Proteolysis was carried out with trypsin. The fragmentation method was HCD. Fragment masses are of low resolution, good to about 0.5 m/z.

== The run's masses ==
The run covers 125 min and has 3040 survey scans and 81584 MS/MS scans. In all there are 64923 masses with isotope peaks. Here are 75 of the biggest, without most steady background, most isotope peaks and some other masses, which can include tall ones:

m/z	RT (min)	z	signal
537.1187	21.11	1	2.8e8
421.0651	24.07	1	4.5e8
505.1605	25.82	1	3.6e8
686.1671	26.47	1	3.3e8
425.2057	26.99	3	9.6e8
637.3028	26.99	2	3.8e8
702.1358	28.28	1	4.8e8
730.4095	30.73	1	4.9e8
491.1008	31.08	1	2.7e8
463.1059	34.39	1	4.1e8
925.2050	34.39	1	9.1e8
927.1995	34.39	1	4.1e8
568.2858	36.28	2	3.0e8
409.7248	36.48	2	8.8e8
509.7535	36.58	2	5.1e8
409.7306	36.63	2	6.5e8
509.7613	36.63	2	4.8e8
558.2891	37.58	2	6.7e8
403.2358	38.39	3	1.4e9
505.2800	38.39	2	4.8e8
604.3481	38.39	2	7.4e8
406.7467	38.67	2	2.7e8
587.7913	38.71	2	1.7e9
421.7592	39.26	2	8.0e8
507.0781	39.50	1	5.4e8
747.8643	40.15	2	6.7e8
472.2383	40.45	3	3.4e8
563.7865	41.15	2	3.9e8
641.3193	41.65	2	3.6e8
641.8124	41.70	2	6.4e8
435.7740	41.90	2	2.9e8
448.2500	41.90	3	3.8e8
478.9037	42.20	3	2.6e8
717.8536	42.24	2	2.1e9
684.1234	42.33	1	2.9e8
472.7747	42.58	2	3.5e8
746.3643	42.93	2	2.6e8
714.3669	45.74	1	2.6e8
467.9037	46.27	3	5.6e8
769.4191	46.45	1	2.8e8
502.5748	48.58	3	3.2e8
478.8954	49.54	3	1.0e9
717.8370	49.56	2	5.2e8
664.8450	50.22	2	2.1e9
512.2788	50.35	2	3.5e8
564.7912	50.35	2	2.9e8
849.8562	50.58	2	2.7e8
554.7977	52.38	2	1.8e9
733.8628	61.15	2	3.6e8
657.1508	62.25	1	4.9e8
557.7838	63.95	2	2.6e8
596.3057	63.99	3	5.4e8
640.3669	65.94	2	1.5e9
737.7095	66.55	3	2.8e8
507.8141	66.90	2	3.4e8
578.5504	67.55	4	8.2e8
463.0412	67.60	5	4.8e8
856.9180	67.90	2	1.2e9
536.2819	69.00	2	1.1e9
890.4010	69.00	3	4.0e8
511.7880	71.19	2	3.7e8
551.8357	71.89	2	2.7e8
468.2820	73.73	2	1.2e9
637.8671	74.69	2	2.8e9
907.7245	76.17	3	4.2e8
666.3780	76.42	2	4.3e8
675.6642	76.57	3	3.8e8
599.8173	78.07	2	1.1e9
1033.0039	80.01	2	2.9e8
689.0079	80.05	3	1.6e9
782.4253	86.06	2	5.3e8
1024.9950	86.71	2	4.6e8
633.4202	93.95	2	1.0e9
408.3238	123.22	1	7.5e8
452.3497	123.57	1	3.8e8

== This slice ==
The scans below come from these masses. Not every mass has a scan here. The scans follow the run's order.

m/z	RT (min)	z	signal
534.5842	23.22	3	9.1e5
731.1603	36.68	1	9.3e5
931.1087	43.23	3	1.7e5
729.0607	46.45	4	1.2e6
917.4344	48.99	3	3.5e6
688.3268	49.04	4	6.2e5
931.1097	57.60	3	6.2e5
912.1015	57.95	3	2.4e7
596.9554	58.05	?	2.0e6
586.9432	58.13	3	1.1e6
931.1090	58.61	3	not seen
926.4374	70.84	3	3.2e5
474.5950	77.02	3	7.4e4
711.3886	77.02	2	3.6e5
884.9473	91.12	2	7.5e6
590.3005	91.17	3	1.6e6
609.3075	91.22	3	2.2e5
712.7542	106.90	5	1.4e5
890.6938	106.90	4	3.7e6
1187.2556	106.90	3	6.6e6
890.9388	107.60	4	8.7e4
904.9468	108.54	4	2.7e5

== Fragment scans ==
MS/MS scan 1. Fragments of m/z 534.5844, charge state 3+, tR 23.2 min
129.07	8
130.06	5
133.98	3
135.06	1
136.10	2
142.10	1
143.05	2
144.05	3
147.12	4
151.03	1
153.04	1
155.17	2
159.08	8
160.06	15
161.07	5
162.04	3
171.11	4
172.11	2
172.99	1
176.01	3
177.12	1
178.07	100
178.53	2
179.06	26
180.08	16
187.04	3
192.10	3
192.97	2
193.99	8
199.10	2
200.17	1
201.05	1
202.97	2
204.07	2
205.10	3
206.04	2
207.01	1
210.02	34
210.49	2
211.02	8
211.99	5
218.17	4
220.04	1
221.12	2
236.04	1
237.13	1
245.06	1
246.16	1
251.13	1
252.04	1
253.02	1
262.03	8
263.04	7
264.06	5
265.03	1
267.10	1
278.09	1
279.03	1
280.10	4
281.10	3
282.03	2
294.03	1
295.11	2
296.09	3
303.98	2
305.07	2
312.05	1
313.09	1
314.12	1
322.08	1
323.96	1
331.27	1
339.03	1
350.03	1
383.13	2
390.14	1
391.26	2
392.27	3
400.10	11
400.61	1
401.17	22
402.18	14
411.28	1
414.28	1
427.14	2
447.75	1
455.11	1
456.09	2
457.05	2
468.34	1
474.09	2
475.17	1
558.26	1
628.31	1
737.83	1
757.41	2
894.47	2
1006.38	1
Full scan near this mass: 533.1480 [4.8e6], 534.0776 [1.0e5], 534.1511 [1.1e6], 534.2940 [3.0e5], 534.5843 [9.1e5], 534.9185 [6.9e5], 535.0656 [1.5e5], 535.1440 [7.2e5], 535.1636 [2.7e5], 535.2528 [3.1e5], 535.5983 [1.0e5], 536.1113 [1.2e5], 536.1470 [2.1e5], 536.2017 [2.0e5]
Peak labels: [(147.12, "y1"), (218.17, "y2"), (757.41, "y6"), (129.07, "y1-H2O")]
Candidate: KSVDDYHEC[Carbamidomethyl]HLAK (0.90)

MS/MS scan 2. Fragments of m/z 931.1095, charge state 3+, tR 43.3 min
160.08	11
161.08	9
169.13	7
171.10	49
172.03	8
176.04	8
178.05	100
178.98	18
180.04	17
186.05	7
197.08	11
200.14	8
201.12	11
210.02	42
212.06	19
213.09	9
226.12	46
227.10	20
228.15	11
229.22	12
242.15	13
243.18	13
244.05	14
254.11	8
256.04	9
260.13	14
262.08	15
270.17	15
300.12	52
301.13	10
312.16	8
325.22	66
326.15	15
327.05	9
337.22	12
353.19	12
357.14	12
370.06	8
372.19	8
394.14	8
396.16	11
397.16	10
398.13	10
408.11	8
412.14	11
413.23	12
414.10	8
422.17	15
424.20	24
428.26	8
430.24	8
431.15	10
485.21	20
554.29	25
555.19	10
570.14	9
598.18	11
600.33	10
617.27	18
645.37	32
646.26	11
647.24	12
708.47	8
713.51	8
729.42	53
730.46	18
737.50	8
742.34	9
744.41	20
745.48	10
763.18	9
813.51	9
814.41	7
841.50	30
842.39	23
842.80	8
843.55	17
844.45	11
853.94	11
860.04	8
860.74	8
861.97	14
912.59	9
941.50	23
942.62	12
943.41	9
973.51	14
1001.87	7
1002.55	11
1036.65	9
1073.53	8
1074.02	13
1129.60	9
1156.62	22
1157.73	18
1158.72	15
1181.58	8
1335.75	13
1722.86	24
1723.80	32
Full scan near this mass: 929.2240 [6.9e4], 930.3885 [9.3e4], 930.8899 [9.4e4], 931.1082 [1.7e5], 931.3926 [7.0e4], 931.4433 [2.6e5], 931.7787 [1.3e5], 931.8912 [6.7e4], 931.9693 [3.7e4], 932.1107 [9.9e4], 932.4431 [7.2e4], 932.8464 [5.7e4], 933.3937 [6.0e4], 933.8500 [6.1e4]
Peak labels: [(262.08, "y2"), (422.17, "y3"), (729.42, "y6"), (844.45, "y7"), (941.50, "y8"), (1156.62, "y10"), (171.10, "b2"), (300.12, "b3"), (413.23, "b4"), (1722.86, "b15"), (861.97, "b15²⁺"), (730.46, "y6 iso1"), (942.62, "y8 iso1"), (1157.73, "y10 iso1"), (1723.80, "b15 iso1")]
Candidate: VAELQPQVVPQM[Carbamidomethyl]EESQPDGHLC[Carbamidomethyl]SR (0.15) or VAELQPQVVPQMEE[Carbamidomethyl]SQPDGHLC[Carbamidomethyl]SR (0.10) or VAELQPQVVPQME[Carbamidomethyl]ESQPDGHLC[Carbamidomethyl]SR (0.10)
The fragments leave the site open.

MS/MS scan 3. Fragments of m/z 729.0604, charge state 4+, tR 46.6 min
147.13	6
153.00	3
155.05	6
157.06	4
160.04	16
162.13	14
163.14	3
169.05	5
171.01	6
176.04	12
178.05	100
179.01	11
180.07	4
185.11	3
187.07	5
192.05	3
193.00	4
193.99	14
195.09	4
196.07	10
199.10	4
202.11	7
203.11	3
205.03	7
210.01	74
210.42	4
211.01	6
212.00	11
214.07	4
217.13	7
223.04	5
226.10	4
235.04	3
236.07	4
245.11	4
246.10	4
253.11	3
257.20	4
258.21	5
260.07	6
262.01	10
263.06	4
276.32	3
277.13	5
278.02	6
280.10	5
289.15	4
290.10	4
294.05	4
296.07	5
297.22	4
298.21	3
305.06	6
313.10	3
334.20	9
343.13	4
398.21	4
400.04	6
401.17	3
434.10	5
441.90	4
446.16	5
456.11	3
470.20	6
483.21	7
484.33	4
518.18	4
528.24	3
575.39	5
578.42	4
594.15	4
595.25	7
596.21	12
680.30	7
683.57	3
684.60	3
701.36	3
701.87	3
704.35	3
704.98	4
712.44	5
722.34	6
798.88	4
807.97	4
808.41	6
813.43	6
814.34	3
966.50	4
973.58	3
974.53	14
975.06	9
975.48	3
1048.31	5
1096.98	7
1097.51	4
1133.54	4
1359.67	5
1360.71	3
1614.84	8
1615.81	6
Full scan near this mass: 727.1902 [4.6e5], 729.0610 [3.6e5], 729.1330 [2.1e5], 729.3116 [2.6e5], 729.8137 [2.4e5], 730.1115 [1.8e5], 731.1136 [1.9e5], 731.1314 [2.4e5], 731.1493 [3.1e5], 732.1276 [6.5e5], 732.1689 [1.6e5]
Peak labels: [(147.13, "y1"), (446.16, "y4"), (575.39, "y5"), (712.44, "y6"), (813.43, "y7"), (973.58, "y8"), (1133.54, "y9"), (1359.67, "y11"), (1614.84, "y14"), (807.97, "y14²⁺"), (974.53, "y17²⁺"), (305.06, "b2"), (434.10, "b3"), (722.34, "b6"), (966.50, "b8"), (258.21, "y2-H2O"), (277.13, "a2"), (814.34, "y7 iso1"), (1360.71, "y11 iso1"), (1615.81, "y14 iso1")]
Candidate: [Carbamidomethyl]-SC[Carbamidomethyl]ESNSPFPVHPGTPEC[Carbamidomethyl]C[Carbamidomethyl]THEGLEK (0.90)

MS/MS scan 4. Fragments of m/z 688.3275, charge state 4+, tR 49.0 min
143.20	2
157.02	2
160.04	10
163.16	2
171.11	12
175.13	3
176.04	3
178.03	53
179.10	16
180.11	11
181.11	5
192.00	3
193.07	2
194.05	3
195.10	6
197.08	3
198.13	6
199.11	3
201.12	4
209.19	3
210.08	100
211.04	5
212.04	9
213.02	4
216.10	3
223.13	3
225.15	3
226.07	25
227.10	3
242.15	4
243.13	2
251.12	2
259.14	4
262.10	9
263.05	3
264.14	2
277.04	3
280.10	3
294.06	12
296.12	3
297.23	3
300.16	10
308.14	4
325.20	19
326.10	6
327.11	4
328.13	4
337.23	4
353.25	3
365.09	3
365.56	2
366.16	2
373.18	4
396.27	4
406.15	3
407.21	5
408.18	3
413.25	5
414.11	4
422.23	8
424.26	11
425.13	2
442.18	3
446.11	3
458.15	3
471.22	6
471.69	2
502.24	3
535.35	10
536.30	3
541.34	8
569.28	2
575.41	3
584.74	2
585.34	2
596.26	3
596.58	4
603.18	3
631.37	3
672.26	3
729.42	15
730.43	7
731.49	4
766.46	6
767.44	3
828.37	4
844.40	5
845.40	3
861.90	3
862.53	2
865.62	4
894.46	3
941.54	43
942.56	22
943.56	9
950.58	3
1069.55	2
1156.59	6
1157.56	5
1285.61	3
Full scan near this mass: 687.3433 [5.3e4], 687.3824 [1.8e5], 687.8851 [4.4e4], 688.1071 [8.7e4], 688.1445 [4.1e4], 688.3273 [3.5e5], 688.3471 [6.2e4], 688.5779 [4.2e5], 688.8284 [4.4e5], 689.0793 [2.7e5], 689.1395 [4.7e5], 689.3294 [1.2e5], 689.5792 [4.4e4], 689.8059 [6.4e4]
Peak labels: [(175.13, "y1"), (262.10, "y2"), (422.23, "y3"), (212.04, "y3²⁺"), (535.35, "y4"), (729.42, "y6"), (844.40, "y7"), (941.54, "y8"), (1069.55, "y9"), (1156.59, "y10"), (1285.61, "y11"), (171.11, "b2"), (300.16, "b3"), (413.25, "b4"), (541.34, "b5"), (766.46, "b7"), (865.62, "b8"), (143.20, "a2"), (536.30, "y4 iso1"), (730.43, "y6 iso1"), (767.44, "b7 iso1"), (942.56, "y8 iso1"), (1157.56, "y10 iso1")]
Candidate: VAELQPQVVPQM[Oxidation]EESQPDGHLC[Carbamidomethyl]SR (0.99)

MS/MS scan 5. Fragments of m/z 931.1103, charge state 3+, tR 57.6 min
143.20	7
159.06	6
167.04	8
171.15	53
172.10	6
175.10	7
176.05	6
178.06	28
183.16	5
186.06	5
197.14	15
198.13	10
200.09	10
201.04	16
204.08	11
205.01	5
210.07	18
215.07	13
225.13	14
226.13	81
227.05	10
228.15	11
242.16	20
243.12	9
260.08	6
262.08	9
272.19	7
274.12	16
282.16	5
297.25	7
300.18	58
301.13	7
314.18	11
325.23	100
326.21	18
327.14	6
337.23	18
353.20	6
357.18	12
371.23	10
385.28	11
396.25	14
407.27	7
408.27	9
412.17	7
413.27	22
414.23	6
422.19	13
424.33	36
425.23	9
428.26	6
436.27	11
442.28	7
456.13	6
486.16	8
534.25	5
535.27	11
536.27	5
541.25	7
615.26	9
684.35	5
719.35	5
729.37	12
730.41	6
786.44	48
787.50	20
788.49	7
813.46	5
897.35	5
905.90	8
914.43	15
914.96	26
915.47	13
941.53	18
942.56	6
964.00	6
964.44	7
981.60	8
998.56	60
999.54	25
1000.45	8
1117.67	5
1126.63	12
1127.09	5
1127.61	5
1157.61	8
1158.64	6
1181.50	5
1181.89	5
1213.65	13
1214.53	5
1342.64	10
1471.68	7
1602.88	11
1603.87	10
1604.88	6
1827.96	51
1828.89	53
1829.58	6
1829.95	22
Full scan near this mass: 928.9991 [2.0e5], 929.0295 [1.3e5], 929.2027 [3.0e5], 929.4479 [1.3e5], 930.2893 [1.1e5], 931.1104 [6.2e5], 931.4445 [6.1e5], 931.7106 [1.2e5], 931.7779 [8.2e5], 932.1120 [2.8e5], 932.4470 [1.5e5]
Compared with scan 4, the neutral mass is about 41.03 Da heavier. Shared peaks include scan 4's b2, b3, b4, b5, y1, y2, y3 and y4.
Peak labels: [(175.10, "y1"), (262.08, "y2"), (422.19, "y3"), (535.27, "y4"), (729.37, "y5"), (786.44, "y6"), (998.56, "y8"), (1126.63, "y9"), (1213.65, "y10"), (1342.64, "y11"), (1471.68, "y12"), (1827.96, "y15"), (914.43, "y15²⁺"), (964.00, "y16²⁺"), (171.15, "b2"), (300.18, "b3"), (413.27, "b4"), (541.25, "b5"), (282.16, "b3-H2O"), (143.20, "a2"), (272.19, "a3"), (385.28, "a4"), (414.23, "b4 iso1"), (730.41, "y5 iso1"), (787.50, "y6 iso1"), (999.54, "y8 iso1"), (1214.53, "y10 iso1"), (1828.89, "y15 iso1")]
Candidate: VAELQPQVVPQMEESQPDGH[Carbamidomethyl]LC[Carbamidomethyl]SR (0.75)

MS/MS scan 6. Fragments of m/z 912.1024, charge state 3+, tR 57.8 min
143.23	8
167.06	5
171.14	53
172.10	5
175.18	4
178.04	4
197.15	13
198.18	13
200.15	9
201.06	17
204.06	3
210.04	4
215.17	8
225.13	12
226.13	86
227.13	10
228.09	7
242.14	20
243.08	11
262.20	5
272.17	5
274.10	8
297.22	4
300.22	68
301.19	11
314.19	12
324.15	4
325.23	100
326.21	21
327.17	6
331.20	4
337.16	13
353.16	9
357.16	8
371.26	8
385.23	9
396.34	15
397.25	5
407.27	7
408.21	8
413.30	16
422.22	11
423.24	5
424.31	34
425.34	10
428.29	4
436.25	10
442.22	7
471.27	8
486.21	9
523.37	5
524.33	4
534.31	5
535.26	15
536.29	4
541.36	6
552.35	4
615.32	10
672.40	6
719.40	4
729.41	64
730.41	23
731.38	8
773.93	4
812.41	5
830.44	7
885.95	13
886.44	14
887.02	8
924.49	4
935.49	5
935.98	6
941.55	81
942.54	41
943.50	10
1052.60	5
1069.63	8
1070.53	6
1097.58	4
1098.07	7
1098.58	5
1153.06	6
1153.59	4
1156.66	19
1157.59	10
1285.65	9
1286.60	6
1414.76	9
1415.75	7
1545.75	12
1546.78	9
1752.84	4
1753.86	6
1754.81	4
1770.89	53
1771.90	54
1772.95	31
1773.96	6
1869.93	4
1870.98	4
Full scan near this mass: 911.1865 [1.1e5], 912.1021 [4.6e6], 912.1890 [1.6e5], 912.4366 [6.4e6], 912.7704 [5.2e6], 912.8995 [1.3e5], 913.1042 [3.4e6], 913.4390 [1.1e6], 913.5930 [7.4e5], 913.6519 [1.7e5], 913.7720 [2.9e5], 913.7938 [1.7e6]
Relative to scan 4, the neutral mass is about 16.00 Da lighter. Shared peaks include that scan's y2, y3, y4, y6, y8, y9, y10 and y11.
Peak labels: [(175.18, "y1"), (262.20, "y2"), (422.22, "y3"), (535.26, "y4"), (672.40, "y5"), (729.41, "y6"), (941.55, "y8"), (471.27, "y8²⁺"), (1069.63, "y9"), (1156.66, "y10"), (1285.65, "y11"), (1414.76, "y12"), (1545.75, "y13"), (1770.89, "y15"), (885.95, "y15²⁺"), (1869.93, "y16"), (935.49, "y16²⁺"), (1097.58, "y19²⁺"), (171.14, "b2"), (300.22, "b3"), (413.30, "b4"), (541.36, "b5"), (924.49, "y8-NH3"), (1052.60, "y9-NH3"), (1752.84, "y15-H2O"), (523.37, "b5-H2O"), (143.23, "a2"), (272.17, "a3"), (385.23, "a4"), (536.29, "y4 iso1"), (730.41, "y6 iso1"), (942.54, "y8 iso1"), (1070.53, "y9 iso1"), (1157.59, "y10 iso1"), (1286.60, "y11 iso1"), (1415.75, "y12 iso1"), (1546.78, "y13 iso1"), (1771.90, "y15 iso1"), (1870.98, "y16 iso1")]
Candidate: VAELQPQVVPQMEESQPDGHLC[Carbamidomethyl]SR (0.99)

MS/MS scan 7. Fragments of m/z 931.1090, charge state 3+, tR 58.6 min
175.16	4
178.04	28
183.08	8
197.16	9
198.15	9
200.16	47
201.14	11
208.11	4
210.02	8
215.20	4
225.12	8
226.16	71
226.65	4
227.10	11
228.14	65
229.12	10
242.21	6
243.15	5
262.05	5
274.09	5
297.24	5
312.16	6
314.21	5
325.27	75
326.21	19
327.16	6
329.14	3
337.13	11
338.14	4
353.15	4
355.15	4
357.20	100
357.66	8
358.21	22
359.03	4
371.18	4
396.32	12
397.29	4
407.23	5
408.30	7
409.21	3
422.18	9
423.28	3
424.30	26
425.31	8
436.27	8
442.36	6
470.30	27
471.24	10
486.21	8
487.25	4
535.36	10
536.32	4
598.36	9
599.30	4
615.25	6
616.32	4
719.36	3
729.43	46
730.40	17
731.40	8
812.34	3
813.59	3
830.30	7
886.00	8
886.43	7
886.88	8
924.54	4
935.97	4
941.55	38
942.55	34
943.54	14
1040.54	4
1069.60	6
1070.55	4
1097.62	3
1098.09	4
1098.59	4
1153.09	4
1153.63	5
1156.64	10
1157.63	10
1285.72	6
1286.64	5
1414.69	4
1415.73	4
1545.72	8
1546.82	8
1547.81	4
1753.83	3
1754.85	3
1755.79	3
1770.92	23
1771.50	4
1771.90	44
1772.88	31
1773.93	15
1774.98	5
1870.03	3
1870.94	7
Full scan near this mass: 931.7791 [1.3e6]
Relative to scan 6, the neutral mass is about 57.02 Da heavier. Recurring here: scan 6's y10, y11, y12, y13, y15, y15²⁺, y16 and y19²⁺. Shifted by that mass: that scan's b2 to 228.14, b3 to 357.20, b4 to 470.30, b5 to 598.36.
Peak labels: [(175.16, "y1"), (422.18, "y3"), (535.36, "y4"), (729.43, "y6"), (941.55, "y8"), (1069.60, "y9"), (1156.64, "y10"), (1285.72, "y11"), (1414.69, "y12"), (1545.72, "y13"), (1770.92, "y15"), (886.00, "y15²⁺"), (1870.03, "y16"), (1097.62, "y19²⁺"), (228.14, "b2"), (357.20, "b3"), (470.30, "b4"), (598.36, "b5"), (1753.83, "y15-NH3"), (200.16, "a2"), (442.36, "a4"), (423.28, "y3 iso1"), (471.24, "b4 iso1"), (536.32, "y4 iso1"), (599.30, "b5 iso1"), (730.40, "y6 iso1"), (1070.55, "y9 iso1"), (1286.64, "y11 iso1"), (1415.73, "y12 iso1"), (1546.82, "y13 iso1"), (1754.85, "y15-NH3 iso1")]
Candidate: [Carbamidomethyl]-VAELQPQVVPQMEESQPDGHLC[Carbamidomethyl]SR (0.75)

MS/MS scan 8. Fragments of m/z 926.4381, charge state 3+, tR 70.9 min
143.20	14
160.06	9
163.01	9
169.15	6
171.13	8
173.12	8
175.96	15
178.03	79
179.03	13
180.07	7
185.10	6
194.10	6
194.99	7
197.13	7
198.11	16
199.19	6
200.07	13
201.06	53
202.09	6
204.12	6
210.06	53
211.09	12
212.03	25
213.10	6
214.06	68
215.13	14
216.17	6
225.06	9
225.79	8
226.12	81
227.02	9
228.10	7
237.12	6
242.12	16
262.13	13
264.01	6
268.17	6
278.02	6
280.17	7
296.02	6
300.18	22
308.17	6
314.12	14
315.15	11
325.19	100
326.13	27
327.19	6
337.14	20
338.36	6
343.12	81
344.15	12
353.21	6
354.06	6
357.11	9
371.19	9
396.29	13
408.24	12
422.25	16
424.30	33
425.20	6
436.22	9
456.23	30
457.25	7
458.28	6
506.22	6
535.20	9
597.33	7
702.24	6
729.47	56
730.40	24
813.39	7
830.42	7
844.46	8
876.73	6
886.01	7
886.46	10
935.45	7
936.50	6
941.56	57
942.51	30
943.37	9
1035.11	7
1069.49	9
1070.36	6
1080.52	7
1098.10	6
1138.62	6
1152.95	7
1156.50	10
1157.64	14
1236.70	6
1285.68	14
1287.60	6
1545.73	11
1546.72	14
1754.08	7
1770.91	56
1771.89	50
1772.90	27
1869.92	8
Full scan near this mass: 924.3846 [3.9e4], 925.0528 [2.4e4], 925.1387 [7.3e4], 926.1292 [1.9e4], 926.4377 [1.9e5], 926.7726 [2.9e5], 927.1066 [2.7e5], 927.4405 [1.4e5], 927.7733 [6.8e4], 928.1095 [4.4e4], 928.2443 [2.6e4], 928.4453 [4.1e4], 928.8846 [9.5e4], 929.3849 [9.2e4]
Compared with scan 6, the neutral mass is about 43.01 Da heavier. Recurring here: that scan's y9, y10, y11, y13, y15, y15²⁺, y16 and y16²⁺. Moved by the same mass: that scan's b2 to 214.06, b3 to 343.12, b4 to 456.23.
Peak labels: [(262.13, "y2"), (422.25, "y3"), (212.03, "y3²⁺"), (535.20, "y4"), (268.17, "y4²⁺"), (729.47, "y6"), (844.46, "y7"), (941.56, "y8"), (1069.49, "y9"), (1156.50, "y10"), (1285.68, "y11"), (1545.73, "y13"), (1770.91, "y15"), (886.01, "y15²⁺"), (1869.92, "y16"), (935.45, "y16²⁺"), (143.20, "b1"), (214.06, "b2"), (343.12, "b3"), (456.23, "b4"), (1138.62, "y10-H2O"), (325.19, "b3-H2O"), (457.25, "b4 iso1"), (730.40, "y6 iso1"), (942.51, "y8 iso1"), (1070.36, "y9 iso1"), (1771.89, "y15 iso1")]
Candidate: [Carbamyl]-VAELQPQVVPQMEESQPDGHLC[Carbamidomethyl]SR (0.85)

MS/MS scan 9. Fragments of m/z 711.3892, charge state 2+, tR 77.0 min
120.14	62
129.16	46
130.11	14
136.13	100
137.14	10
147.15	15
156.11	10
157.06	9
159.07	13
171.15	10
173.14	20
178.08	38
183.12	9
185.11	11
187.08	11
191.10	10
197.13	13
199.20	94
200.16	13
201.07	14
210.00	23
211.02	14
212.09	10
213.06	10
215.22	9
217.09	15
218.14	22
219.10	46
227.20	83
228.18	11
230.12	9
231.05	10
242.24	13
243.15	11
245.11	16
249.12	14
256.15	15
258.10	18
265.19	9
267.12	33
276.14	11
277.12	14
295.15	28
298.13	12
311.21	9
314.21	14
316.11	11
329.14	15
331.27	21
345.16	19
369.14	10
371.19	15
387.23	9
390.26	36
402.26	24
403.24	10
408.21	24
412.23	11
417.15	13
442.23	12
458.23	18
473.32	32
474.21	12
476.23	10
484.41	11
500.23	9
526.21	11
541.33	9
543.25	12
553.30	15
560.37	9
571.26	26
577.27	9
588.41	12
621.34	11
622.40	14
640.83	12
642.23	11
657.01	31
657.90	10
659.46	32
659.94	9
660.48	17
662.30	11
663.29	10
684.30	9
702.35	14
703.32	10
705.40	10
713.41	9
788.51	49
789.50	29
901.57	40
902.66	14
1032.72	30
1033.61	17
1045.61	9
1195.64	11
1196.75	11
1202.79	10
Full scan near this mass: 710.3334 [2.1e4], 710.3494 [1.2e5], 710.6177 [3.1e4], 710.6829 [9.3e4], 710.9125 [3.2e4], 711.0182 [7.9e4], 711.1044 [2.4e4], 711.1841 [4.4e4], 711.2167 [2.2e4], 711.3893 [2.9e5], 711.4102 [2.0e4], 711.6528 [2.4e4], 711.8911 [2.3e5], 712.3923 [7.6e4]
Peak labels: [(147.15, "y1"), (218.14, "y2"), (331.27, "y3"), (402.26, "y4"), (473.32, "y5"), (588.41, "y6"), (659.46, "y7"), (788.51, "y8"), (901.57, "y9"), (1032.72, "y10"), (1195.64, "y11"), (227.20, "b2"), (390.26, "b3"), (129.16, "y1-H2O"), (314.21, "y3-NH3"), (199.20, "a2"), (702.35, "p-H2O²⁺"), (136.13, "immonium Y"), (474.21, "y5 iso1"), (789.50, "y8 iso1"), (902.66, "y9 iso1"), (1033.61, "y10 iso1")]
Candidate: LLYMLEADAAIAK (0.99)

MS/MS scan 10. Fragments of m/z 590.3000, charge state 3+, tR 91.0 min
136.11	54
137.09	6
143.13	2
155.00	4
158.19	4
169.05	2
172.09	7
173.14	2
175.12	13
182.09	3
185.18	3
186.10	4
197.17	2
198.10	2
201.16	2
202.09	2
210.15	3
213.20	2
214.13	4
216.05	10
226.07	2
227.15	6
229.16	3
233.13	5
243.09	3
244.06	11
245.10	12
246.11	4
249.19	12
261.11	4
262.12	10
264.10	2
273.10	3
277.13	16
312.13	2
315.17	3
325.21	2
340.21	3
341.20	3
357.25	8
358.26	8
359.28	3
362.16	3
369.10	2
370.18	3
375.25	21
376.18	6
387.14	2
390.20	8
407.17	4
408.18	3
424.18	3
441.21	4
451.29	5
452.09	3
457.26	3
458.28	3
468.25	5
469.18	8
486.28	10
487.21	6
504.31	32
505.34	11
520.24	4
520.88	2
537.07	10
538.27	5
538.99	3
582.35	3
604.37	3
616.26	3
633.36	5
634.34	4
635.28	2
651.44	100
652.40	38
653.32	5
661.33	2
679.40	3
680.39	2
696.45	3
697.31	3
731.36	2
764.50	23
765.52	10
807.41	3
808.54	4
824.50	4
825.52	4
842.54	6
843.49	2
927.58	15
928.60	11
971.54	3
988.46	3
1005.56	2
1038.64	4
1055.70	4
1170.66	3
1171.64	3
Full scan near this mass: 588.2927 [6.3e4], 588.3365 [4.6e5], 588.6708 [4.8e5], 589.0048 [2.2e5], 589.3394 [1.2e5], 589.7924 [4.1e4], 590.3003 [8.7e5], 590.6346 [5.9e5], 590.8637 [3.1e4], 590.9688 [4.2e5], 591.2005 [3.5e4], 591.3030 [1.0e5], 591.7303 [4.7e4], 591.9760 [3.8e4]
Peak labels: [(175.12, "y1"), (262.12, "y2"), (375.25, "y3"), (504.31, "y4"), (651.44, "y5"), (764.50, "y6"), (927.58, "y7"), (1170.66, "y9"), (172.09, "b2"), (273.10, "b3"), (387.14, "b4"), (486.28, "b5"), (1005.56, "b9"), (357.25, "y3-H2O"), (370.18, "b4-NH3"), (468.25, "b5-H2O"), (469.18, "b5-NH3"), (582.35, "b6-NH3"), (245.10, "a3 or y2-NH3"), (136.11, "immonium Y"), (376.18, "y3 iso1"), (505.34, "y4 iso1"), (652.40, "y5 iso1"), (765.52, "y6 iso1"), (928.60, "y7 iso1")]
Candidate: GNTNVLDQYIFELSR (0.99)

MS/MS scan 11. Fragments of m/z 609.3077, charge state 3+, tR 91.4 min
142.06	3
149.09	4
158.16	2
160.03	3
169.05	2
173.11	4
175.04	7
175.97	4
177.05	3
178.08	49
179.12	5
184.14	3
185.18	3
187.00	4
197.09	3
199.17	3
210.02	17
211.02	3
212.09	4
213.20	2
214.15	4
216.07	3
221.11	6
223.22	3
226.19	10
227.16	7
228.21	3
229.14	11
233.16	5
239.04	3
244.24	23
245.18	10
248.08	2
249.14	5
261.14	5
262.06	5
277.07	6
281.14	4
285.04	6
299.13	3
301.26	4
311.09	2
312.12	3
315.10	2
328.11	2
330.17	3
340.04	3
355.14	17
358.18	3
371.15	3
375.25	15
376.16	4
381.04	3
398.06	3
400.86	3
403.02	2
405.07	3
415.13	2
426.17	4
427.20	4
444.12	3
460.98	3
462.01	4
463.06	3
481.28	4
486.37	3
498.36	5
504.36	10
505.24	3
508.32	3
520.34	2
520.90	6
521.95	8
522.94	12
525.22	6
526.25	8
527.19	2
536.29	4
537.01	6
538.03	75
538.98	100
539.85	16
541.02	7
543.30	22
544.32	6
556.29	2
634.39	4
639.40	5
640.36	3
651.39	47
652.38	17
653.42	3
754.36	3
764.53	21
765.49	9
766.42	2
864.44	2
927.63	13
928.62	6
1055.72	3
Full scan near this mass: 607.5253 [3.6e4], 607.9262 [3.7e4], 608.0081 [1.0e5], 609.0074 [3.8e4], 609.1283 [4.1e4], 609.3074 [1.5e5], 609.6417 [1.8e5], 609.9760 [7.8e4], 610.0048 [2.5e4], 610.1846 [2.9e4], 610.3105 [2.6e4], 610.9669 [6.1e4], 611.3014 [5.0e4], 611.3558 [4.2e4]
Compared with scan 10, this peptide measures about 57.02 Da heavier. Recurring here: that scan's y3, y4, y5, y6 and y7. Shifted by that mass: that scan's b2 to 229.14, b3 to 330.17, b5 to 543.30.
Peak labels: [(375.25, "y3"), (504.36, "y4"), (651.39, "y5"), (764.53, "y6"), (927.63, "y7"), (229.14, "b2"), (330.17, "b3"), (543.30, "b5"), (244.24, "y2-H2O"), (212.09, "b2-NH3"), (427.20, "b4-NH3"), (526.25, "b5-NH3"), (639.40, "b6-NH3"), (522.94, "b9-H2O²⁺"), (376.16, "y3 iso1"), (505.24, "y4 iso1"), (527.19, "b5-NH3 iso1"), (544.32, "b5 iso1"), (652.38, "y5 iso1"), (765.49, "y6 iso1"), (928.62, "y7 iso1")]
Candidate: [Carbamidomethyl]-GNTNVLDQYIFELSR (0.70)

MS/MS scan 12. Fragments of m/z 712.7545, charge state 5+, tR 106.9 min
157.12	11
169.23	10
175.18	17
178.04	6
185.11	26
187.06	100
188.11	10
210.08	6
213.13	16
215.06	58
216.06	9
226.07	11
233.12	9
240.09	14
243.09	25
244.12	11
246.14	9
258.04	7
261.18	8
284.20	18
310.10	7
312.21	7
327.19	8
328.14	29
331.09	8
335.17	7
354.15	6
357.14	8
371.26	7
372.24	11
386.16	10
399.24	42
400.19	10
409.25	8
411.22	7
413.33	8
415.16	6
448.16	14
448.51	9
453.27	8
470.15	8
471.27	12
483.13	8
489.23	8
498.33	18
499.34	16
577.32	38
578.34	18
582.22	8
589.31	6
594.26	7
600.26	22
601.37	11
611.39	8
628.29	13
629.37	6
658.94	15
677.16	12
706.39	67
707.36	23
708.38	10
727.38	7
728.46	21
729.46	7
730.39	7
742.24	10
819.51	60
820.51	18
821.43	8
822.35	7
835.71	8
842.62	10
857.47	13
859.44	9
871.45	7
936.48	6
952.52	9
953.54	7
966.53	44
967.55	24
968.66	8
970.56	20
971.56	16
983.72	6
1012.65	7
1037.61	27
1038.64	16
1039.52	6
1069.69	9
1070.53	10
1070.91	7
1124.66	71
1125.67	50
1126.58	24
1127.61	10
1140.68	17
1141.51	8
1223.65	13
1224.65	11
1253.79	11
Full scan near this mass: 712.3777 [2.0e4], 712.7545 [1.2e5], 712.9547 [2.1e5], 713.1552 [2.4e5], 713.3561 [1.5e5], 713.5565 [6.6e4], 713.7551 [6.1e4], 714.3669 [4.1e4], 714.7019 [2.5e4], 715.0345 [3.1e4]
Peak labels: [(175.18, "y1"), (335.17, "y2"), (448.16, "y3"), (577.32, "y4"), (706.39, "y5"), (819.51, "y6"), (966.53, "y7"), (1037.61, "y8"), (1124.66, "y9"), (1223.65, "y10"), (215.06, "b2"), (328.14, "b3"), (399.24, "b4"), (498.33, "b5"), (611.39, "b6"), (983.72, "b19²⁺"), (157.12, "y1-H2O"), (187.06, "a2"), (400.19, "b4 iso1"), (578.34, "y4 iso1"), (707.36, "y5 iso1"), (820.51, "y6 iso1"), (967.55, "y7 iso1"), (1038.64, "y8 iso1"), (1125.67, "y9 iso1"), (1224.65, "y10 iso1")]
Candidate: DVLAVIEKPTGSEQPAGC[Carbamidomethyl]LENQVSAFLEEIC[Carbamidomethyl]R (0.99)

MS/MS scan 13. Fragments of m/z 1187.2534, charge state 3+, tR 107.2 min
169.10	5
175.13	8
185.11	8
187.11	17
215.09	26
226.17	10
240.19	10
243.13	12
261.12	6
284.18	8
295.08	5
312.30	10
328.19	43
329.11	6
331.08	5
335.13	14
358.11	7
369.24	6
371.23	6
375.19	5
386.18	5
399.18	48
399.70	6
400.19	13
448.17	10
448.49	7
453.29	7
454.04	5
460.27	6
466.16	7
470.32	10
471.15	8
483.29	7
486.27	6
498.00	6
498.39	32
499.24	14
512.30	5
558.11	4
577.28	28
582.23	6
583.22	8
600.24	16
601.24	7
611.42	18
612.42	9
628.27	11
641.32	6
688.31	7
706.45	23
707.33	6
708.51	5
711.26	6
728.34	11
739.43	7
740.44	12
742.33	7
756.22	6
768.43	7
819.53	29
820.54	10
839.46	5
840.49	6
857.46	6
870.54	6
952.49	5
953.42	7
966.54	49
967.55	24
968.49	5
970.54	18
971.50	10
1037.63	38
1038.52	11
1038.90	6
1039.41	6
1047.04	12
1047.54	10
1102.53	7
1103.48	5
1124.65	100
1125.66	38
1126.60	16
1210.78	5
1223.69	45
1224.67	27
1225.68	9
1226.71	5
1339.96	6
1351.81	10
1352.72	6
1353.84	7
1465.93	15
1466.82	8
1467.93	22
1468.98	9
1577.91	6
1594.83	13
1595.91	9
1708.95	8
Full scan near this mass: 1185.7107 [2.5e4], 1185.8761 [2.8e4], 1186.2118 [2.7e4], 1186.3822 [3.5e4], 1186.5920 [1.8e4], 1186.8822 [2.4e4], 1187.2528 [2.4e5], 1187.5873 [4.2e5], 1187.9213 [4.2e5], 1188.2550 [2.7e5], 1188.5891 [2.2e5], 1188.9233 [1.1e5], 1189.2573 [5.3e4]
The same neutral mass as scan 12, in a different charge state and at about the same time. Recurring here: that scan's y3, y4, y5, y6, y7, y8, y9 and y10.
Peak labels: [(175.13, "y1"), (335.13, "y2"), (448.17, "y3"), (577.28, "y4"), (706.45, "y5"), (819.53, "y6"), (966.54, "y7"), (1037.63, "y8"), (1124.65, "y9"), (1223.69, "y10"), (1351.81, "y11"), (1465.93, "y12"), (1594.83, "y13"), (1047.04, "y18²⁺"), (215.09, "b2"), (328.19, "b3"), (399.18, "b4"), (498.39, "b5"), (611.42, "b6"), (740.44, "b7"), (1210.78, "b12"), (1339.96, "b13"), (1467.93, "b14"), (688.31, "y5-H2O"), (187.11, "a2"), (470.32, "a5"), (499.24, "b5 iso1"), (612.42, "b6 iso1"), (707.33, "y5 iso1"), (820.54, "y6 iso1"), (967.55, "y7 iso1"), (1038.52, "y8 iso1"), (1125.66, "y9 iso1"), (1224.67, "y10 iso1"), (1352.72, "y11 iso1"), (1466.82, "y12 iso1"), (1468.98, "b14 iso1"), (1595.91, "y13 iso1")]
Candidate: DVLAVIEKPTGSEQPAGC[Carbamidomethyl]LENQVSAFLEEIC[Carbamidomethyl]R (0.99)

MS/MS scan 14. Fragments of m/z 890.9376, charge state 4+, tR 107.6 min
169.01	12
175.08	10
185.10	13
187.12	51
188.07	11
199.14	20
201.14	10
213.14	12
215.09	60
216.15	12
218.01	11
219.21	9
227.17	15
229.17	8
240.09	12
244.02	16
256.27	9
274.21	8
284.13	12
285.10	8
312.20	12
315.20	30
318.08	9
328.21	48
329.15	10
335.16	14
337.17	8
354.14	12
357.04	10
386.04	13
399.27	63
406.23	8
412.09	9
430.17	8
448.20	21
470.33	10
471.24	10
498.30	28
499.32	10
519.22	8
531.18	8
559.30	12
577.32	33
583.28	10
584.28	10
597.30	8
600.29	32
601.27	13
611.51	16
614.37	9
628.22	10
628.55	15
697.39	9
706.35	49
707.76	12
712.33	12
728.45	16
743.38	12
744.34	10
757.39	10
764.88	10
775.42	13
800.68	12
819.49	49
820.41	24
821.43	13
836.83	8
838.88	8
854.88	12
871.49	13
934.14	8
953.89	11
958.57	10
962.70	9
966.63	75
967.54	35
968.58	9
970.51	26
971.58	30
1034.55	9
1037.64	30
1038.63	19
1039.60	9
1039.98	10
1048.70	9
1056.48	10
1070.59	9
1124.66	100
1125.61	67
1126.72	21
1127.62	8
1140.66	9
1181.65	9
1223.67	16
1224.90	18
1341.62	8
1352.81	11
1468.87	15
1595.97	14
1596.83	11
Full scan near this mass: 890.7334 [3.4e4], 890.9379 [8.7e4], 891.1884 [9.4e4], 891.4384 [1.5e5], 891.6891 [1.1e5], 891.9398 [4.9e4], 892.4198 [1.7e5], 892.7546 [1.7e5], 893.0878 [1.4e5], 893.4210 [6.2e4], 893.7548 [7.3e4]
Peak labels: [(175.08, "y1"), (335.16, "y2"), (448.20, "y3"), (577.32, "y4"), (706.35, "y5"), (819.49, "y6"), (966.63, "y7"), (1037.64, "y8"), (1124.66, "y9"), (1223.67, "y10"), (215.09, "b2"), (328.21, "b3"), (399.27, "b4"), (498.30, "b5"), (611.51, "b6"), (559.30, "y4-H2O"), (187.12, "a2"), (470.33, "a5"), (499.32, "b5 iso1"), (820.41, "y6 iso1"), (967.54, "y7 iso1"), (1038.63, "y8 iso1"), (1125.61, "y9 iso1")]
Candidate: DVLAVIEKPTGSEQPAGC[Carbamidomethyl]LEN[Deamidated]QVSAFLEEIC[Carbamidomethyl]R (0.35) or DVLAVIEKPTGSEQPAGC[Carbamidomethyl]LENQ[Deamidated]VSAFLEEIC[Carbamidomethyl]R (0.30) or DVLAVIEKPTGSEQ[Deamidated]PAGC[Carbamidomethyl]LENQVSAFLEEIC[Carbamidomethyl]R (0.25)
The fragments leave the site open.

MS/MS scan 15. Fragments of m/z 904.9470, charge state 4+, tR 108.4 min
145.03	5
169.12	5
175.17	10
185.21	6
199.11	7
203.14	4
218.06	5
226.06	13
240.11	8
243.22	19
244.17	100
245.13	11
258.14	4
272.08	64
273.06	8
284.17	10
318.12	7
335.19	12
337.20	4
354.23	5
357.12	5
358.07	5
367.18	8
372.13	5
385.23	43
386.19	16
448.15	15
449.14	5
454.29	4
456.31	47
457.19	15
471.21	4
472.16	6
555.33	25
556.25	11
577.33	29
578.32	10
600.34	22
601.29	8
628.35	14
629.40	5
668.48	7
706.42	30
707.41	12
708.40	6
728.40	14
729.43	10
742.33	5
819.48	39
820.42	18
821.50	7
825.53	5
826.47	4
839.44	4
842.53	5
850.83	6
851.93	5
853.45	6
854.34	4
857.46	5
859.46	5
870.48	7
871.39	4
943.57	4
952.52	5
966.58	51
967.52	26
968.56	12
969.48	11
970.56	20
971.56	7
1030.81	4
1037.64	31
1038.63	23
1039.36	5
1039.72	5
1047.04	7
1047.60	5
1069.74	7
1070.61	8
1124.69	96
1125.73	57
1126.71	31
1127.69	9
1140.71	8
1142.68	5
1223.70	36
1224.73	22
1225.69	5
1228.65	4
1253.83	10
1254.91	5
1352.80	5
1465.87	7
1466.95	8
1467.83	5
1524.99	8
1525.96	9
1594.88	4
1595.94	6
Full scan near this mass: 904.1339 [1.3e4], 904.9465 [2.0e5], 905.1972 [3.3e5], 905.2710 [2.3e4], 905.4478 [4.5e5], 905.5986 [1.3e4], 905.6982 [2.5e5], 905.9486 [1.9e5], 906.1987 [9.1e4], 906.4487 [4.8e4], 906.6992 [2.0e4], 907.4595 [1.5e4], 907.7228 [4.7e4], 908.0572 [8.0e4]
Against scan 13, this peptide measures about 57.02 Da heavier. The peaks in common include scan 13's y6, y7, y8, y9, y10, y12, y13 and y18²⁺. Shifted by that mass: scan 13's b2 to 272.08, b3 to 385.23, b4 to 456.31, b5 to 555.33, b6 to 668.48.
Peak labels: [(175.17, "y1"), (335.19, "y2"), (448.15, "y3"), (577.33, "y4"), (706.42, "y5"), (819.48, "y6"), (966.58, "y7"), (1037.64, "y8"), (1124.69, "y9"), (1223.70, "y10"), (1465.87, "y12"), (1594.88, "y13"), (1047.04, "y18²⁺"), (272.08, "b2"), (385.23, "b3"), (456.31, "b4"), (555.33, "b5"), (668.48, "b6"), (1524.99, "b14"), (367.18, "b3-H2O"), (145.03, "a1"), (244.17, "a2"), (386.19, "b3 iso1"), (449.14, "y3 iso1"), (457.19, "b4 iso1"), (556.25, "b5 iso1"), (578.32, "y4 iso1"), (707.41, "y5 iso1"), (820.42, "y6 iso1"), (967.52, "y7 iso1"), (1038.63, "y8 iso1"), (1125.73, "y9 iso1"), (1224.73, "y10 iso1"), (1525.96, "b14 iso1")]
Candidate: [Carbamidomethyl]-DVLAVIEKPTGSEQPAGC[Carbamidomethyl]LENQVSAFLEEIC[Carbamidomethyl]R (0.70)

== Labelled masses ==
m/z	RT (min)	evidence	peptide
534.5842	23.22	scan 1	KSVDDYHEC[Carbamidomethyl]HLAK
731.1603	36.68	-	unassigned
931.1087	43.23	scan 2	VAELQPQVVPQM[Carbamidomethyl]EESQPDGHLC[Carbamidomethyl]SR (only a guess)
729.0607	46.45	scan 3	[Carbamidomethyl]-SC[Carbamidomethyl]ESNSPFPVHPGTPEC[Carbamidomethyl]C[Carbamidomethyl]THEGLEK
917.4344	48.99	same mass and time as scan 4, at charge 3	VAELQPQVVPQM[Oxidation]EESQPDGHLC[Carbamidomethyl]SR
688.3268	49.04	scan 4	VAELQPQVVPQM[Oxidation]EESQPDGHLC[Carbamidomethyl]SR
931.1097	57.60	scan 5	VAELQPQVVPQMEESQPDGH[Carbamidomethyl]LC[Carbamidomethyl]SR (uncertain)
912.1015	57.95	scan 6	VAELQPQVVPQMEESQPDGHLC[Carbamidomethyl]SR
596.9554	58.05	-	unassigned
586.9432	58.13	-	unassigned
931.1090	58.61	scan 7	[Carbamidomethyl]-VAELQPQVVPQMEESQPDGHLC[Carbamidomethyl]SR (uncertain)
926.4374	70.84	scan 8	[Carbamyl]-VAELQPQVVPQMEESQPDGHLC[Carbamidomethyl]SR
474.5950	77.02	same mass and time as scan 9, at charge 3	LLYMLEADAAIAK
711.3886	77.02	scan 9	LLYMLEADAAIAK
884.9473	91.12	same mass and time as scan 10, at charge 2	GNTNVLDQYIFELSR
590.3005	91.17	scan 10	GNTNVLDQYIFELSR
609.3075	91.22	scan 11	[Carbamidomethyl]-GNTNVLDQYIFELSR (uncertain)
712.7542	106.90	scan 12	DVLAVIEKPTGSEQPAGC[Carbamidomethyl]LENQVSAFLEEIC[Carbamidomethyl]R
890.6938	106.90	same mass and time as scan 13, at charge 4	DVLAVIEKPTGSEQPAGC[Carbamidomethyl]LENQVSAFLEEIC[Carbamidomethyl]R
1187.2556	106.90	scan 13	DVLAVIEKPTGSEQPAGC[Carbamidomethyl]LENQVSAFLEEIC[Carbamidomethyl]R
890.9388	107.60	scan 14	DVLAVIEKPTGSEQPAGC[Carbamidomethyl]LEN[Deamidated]QVSAFLEEIC[Carbamidomethyl]R (site uncertain)
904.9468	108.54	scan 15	[Carbamidomethyl]-DVLAVIEKPTGSEQPAGC[Carbamidomethyl]LENQVSAFLEEIC[Carbamidomethyl]R (uncertain)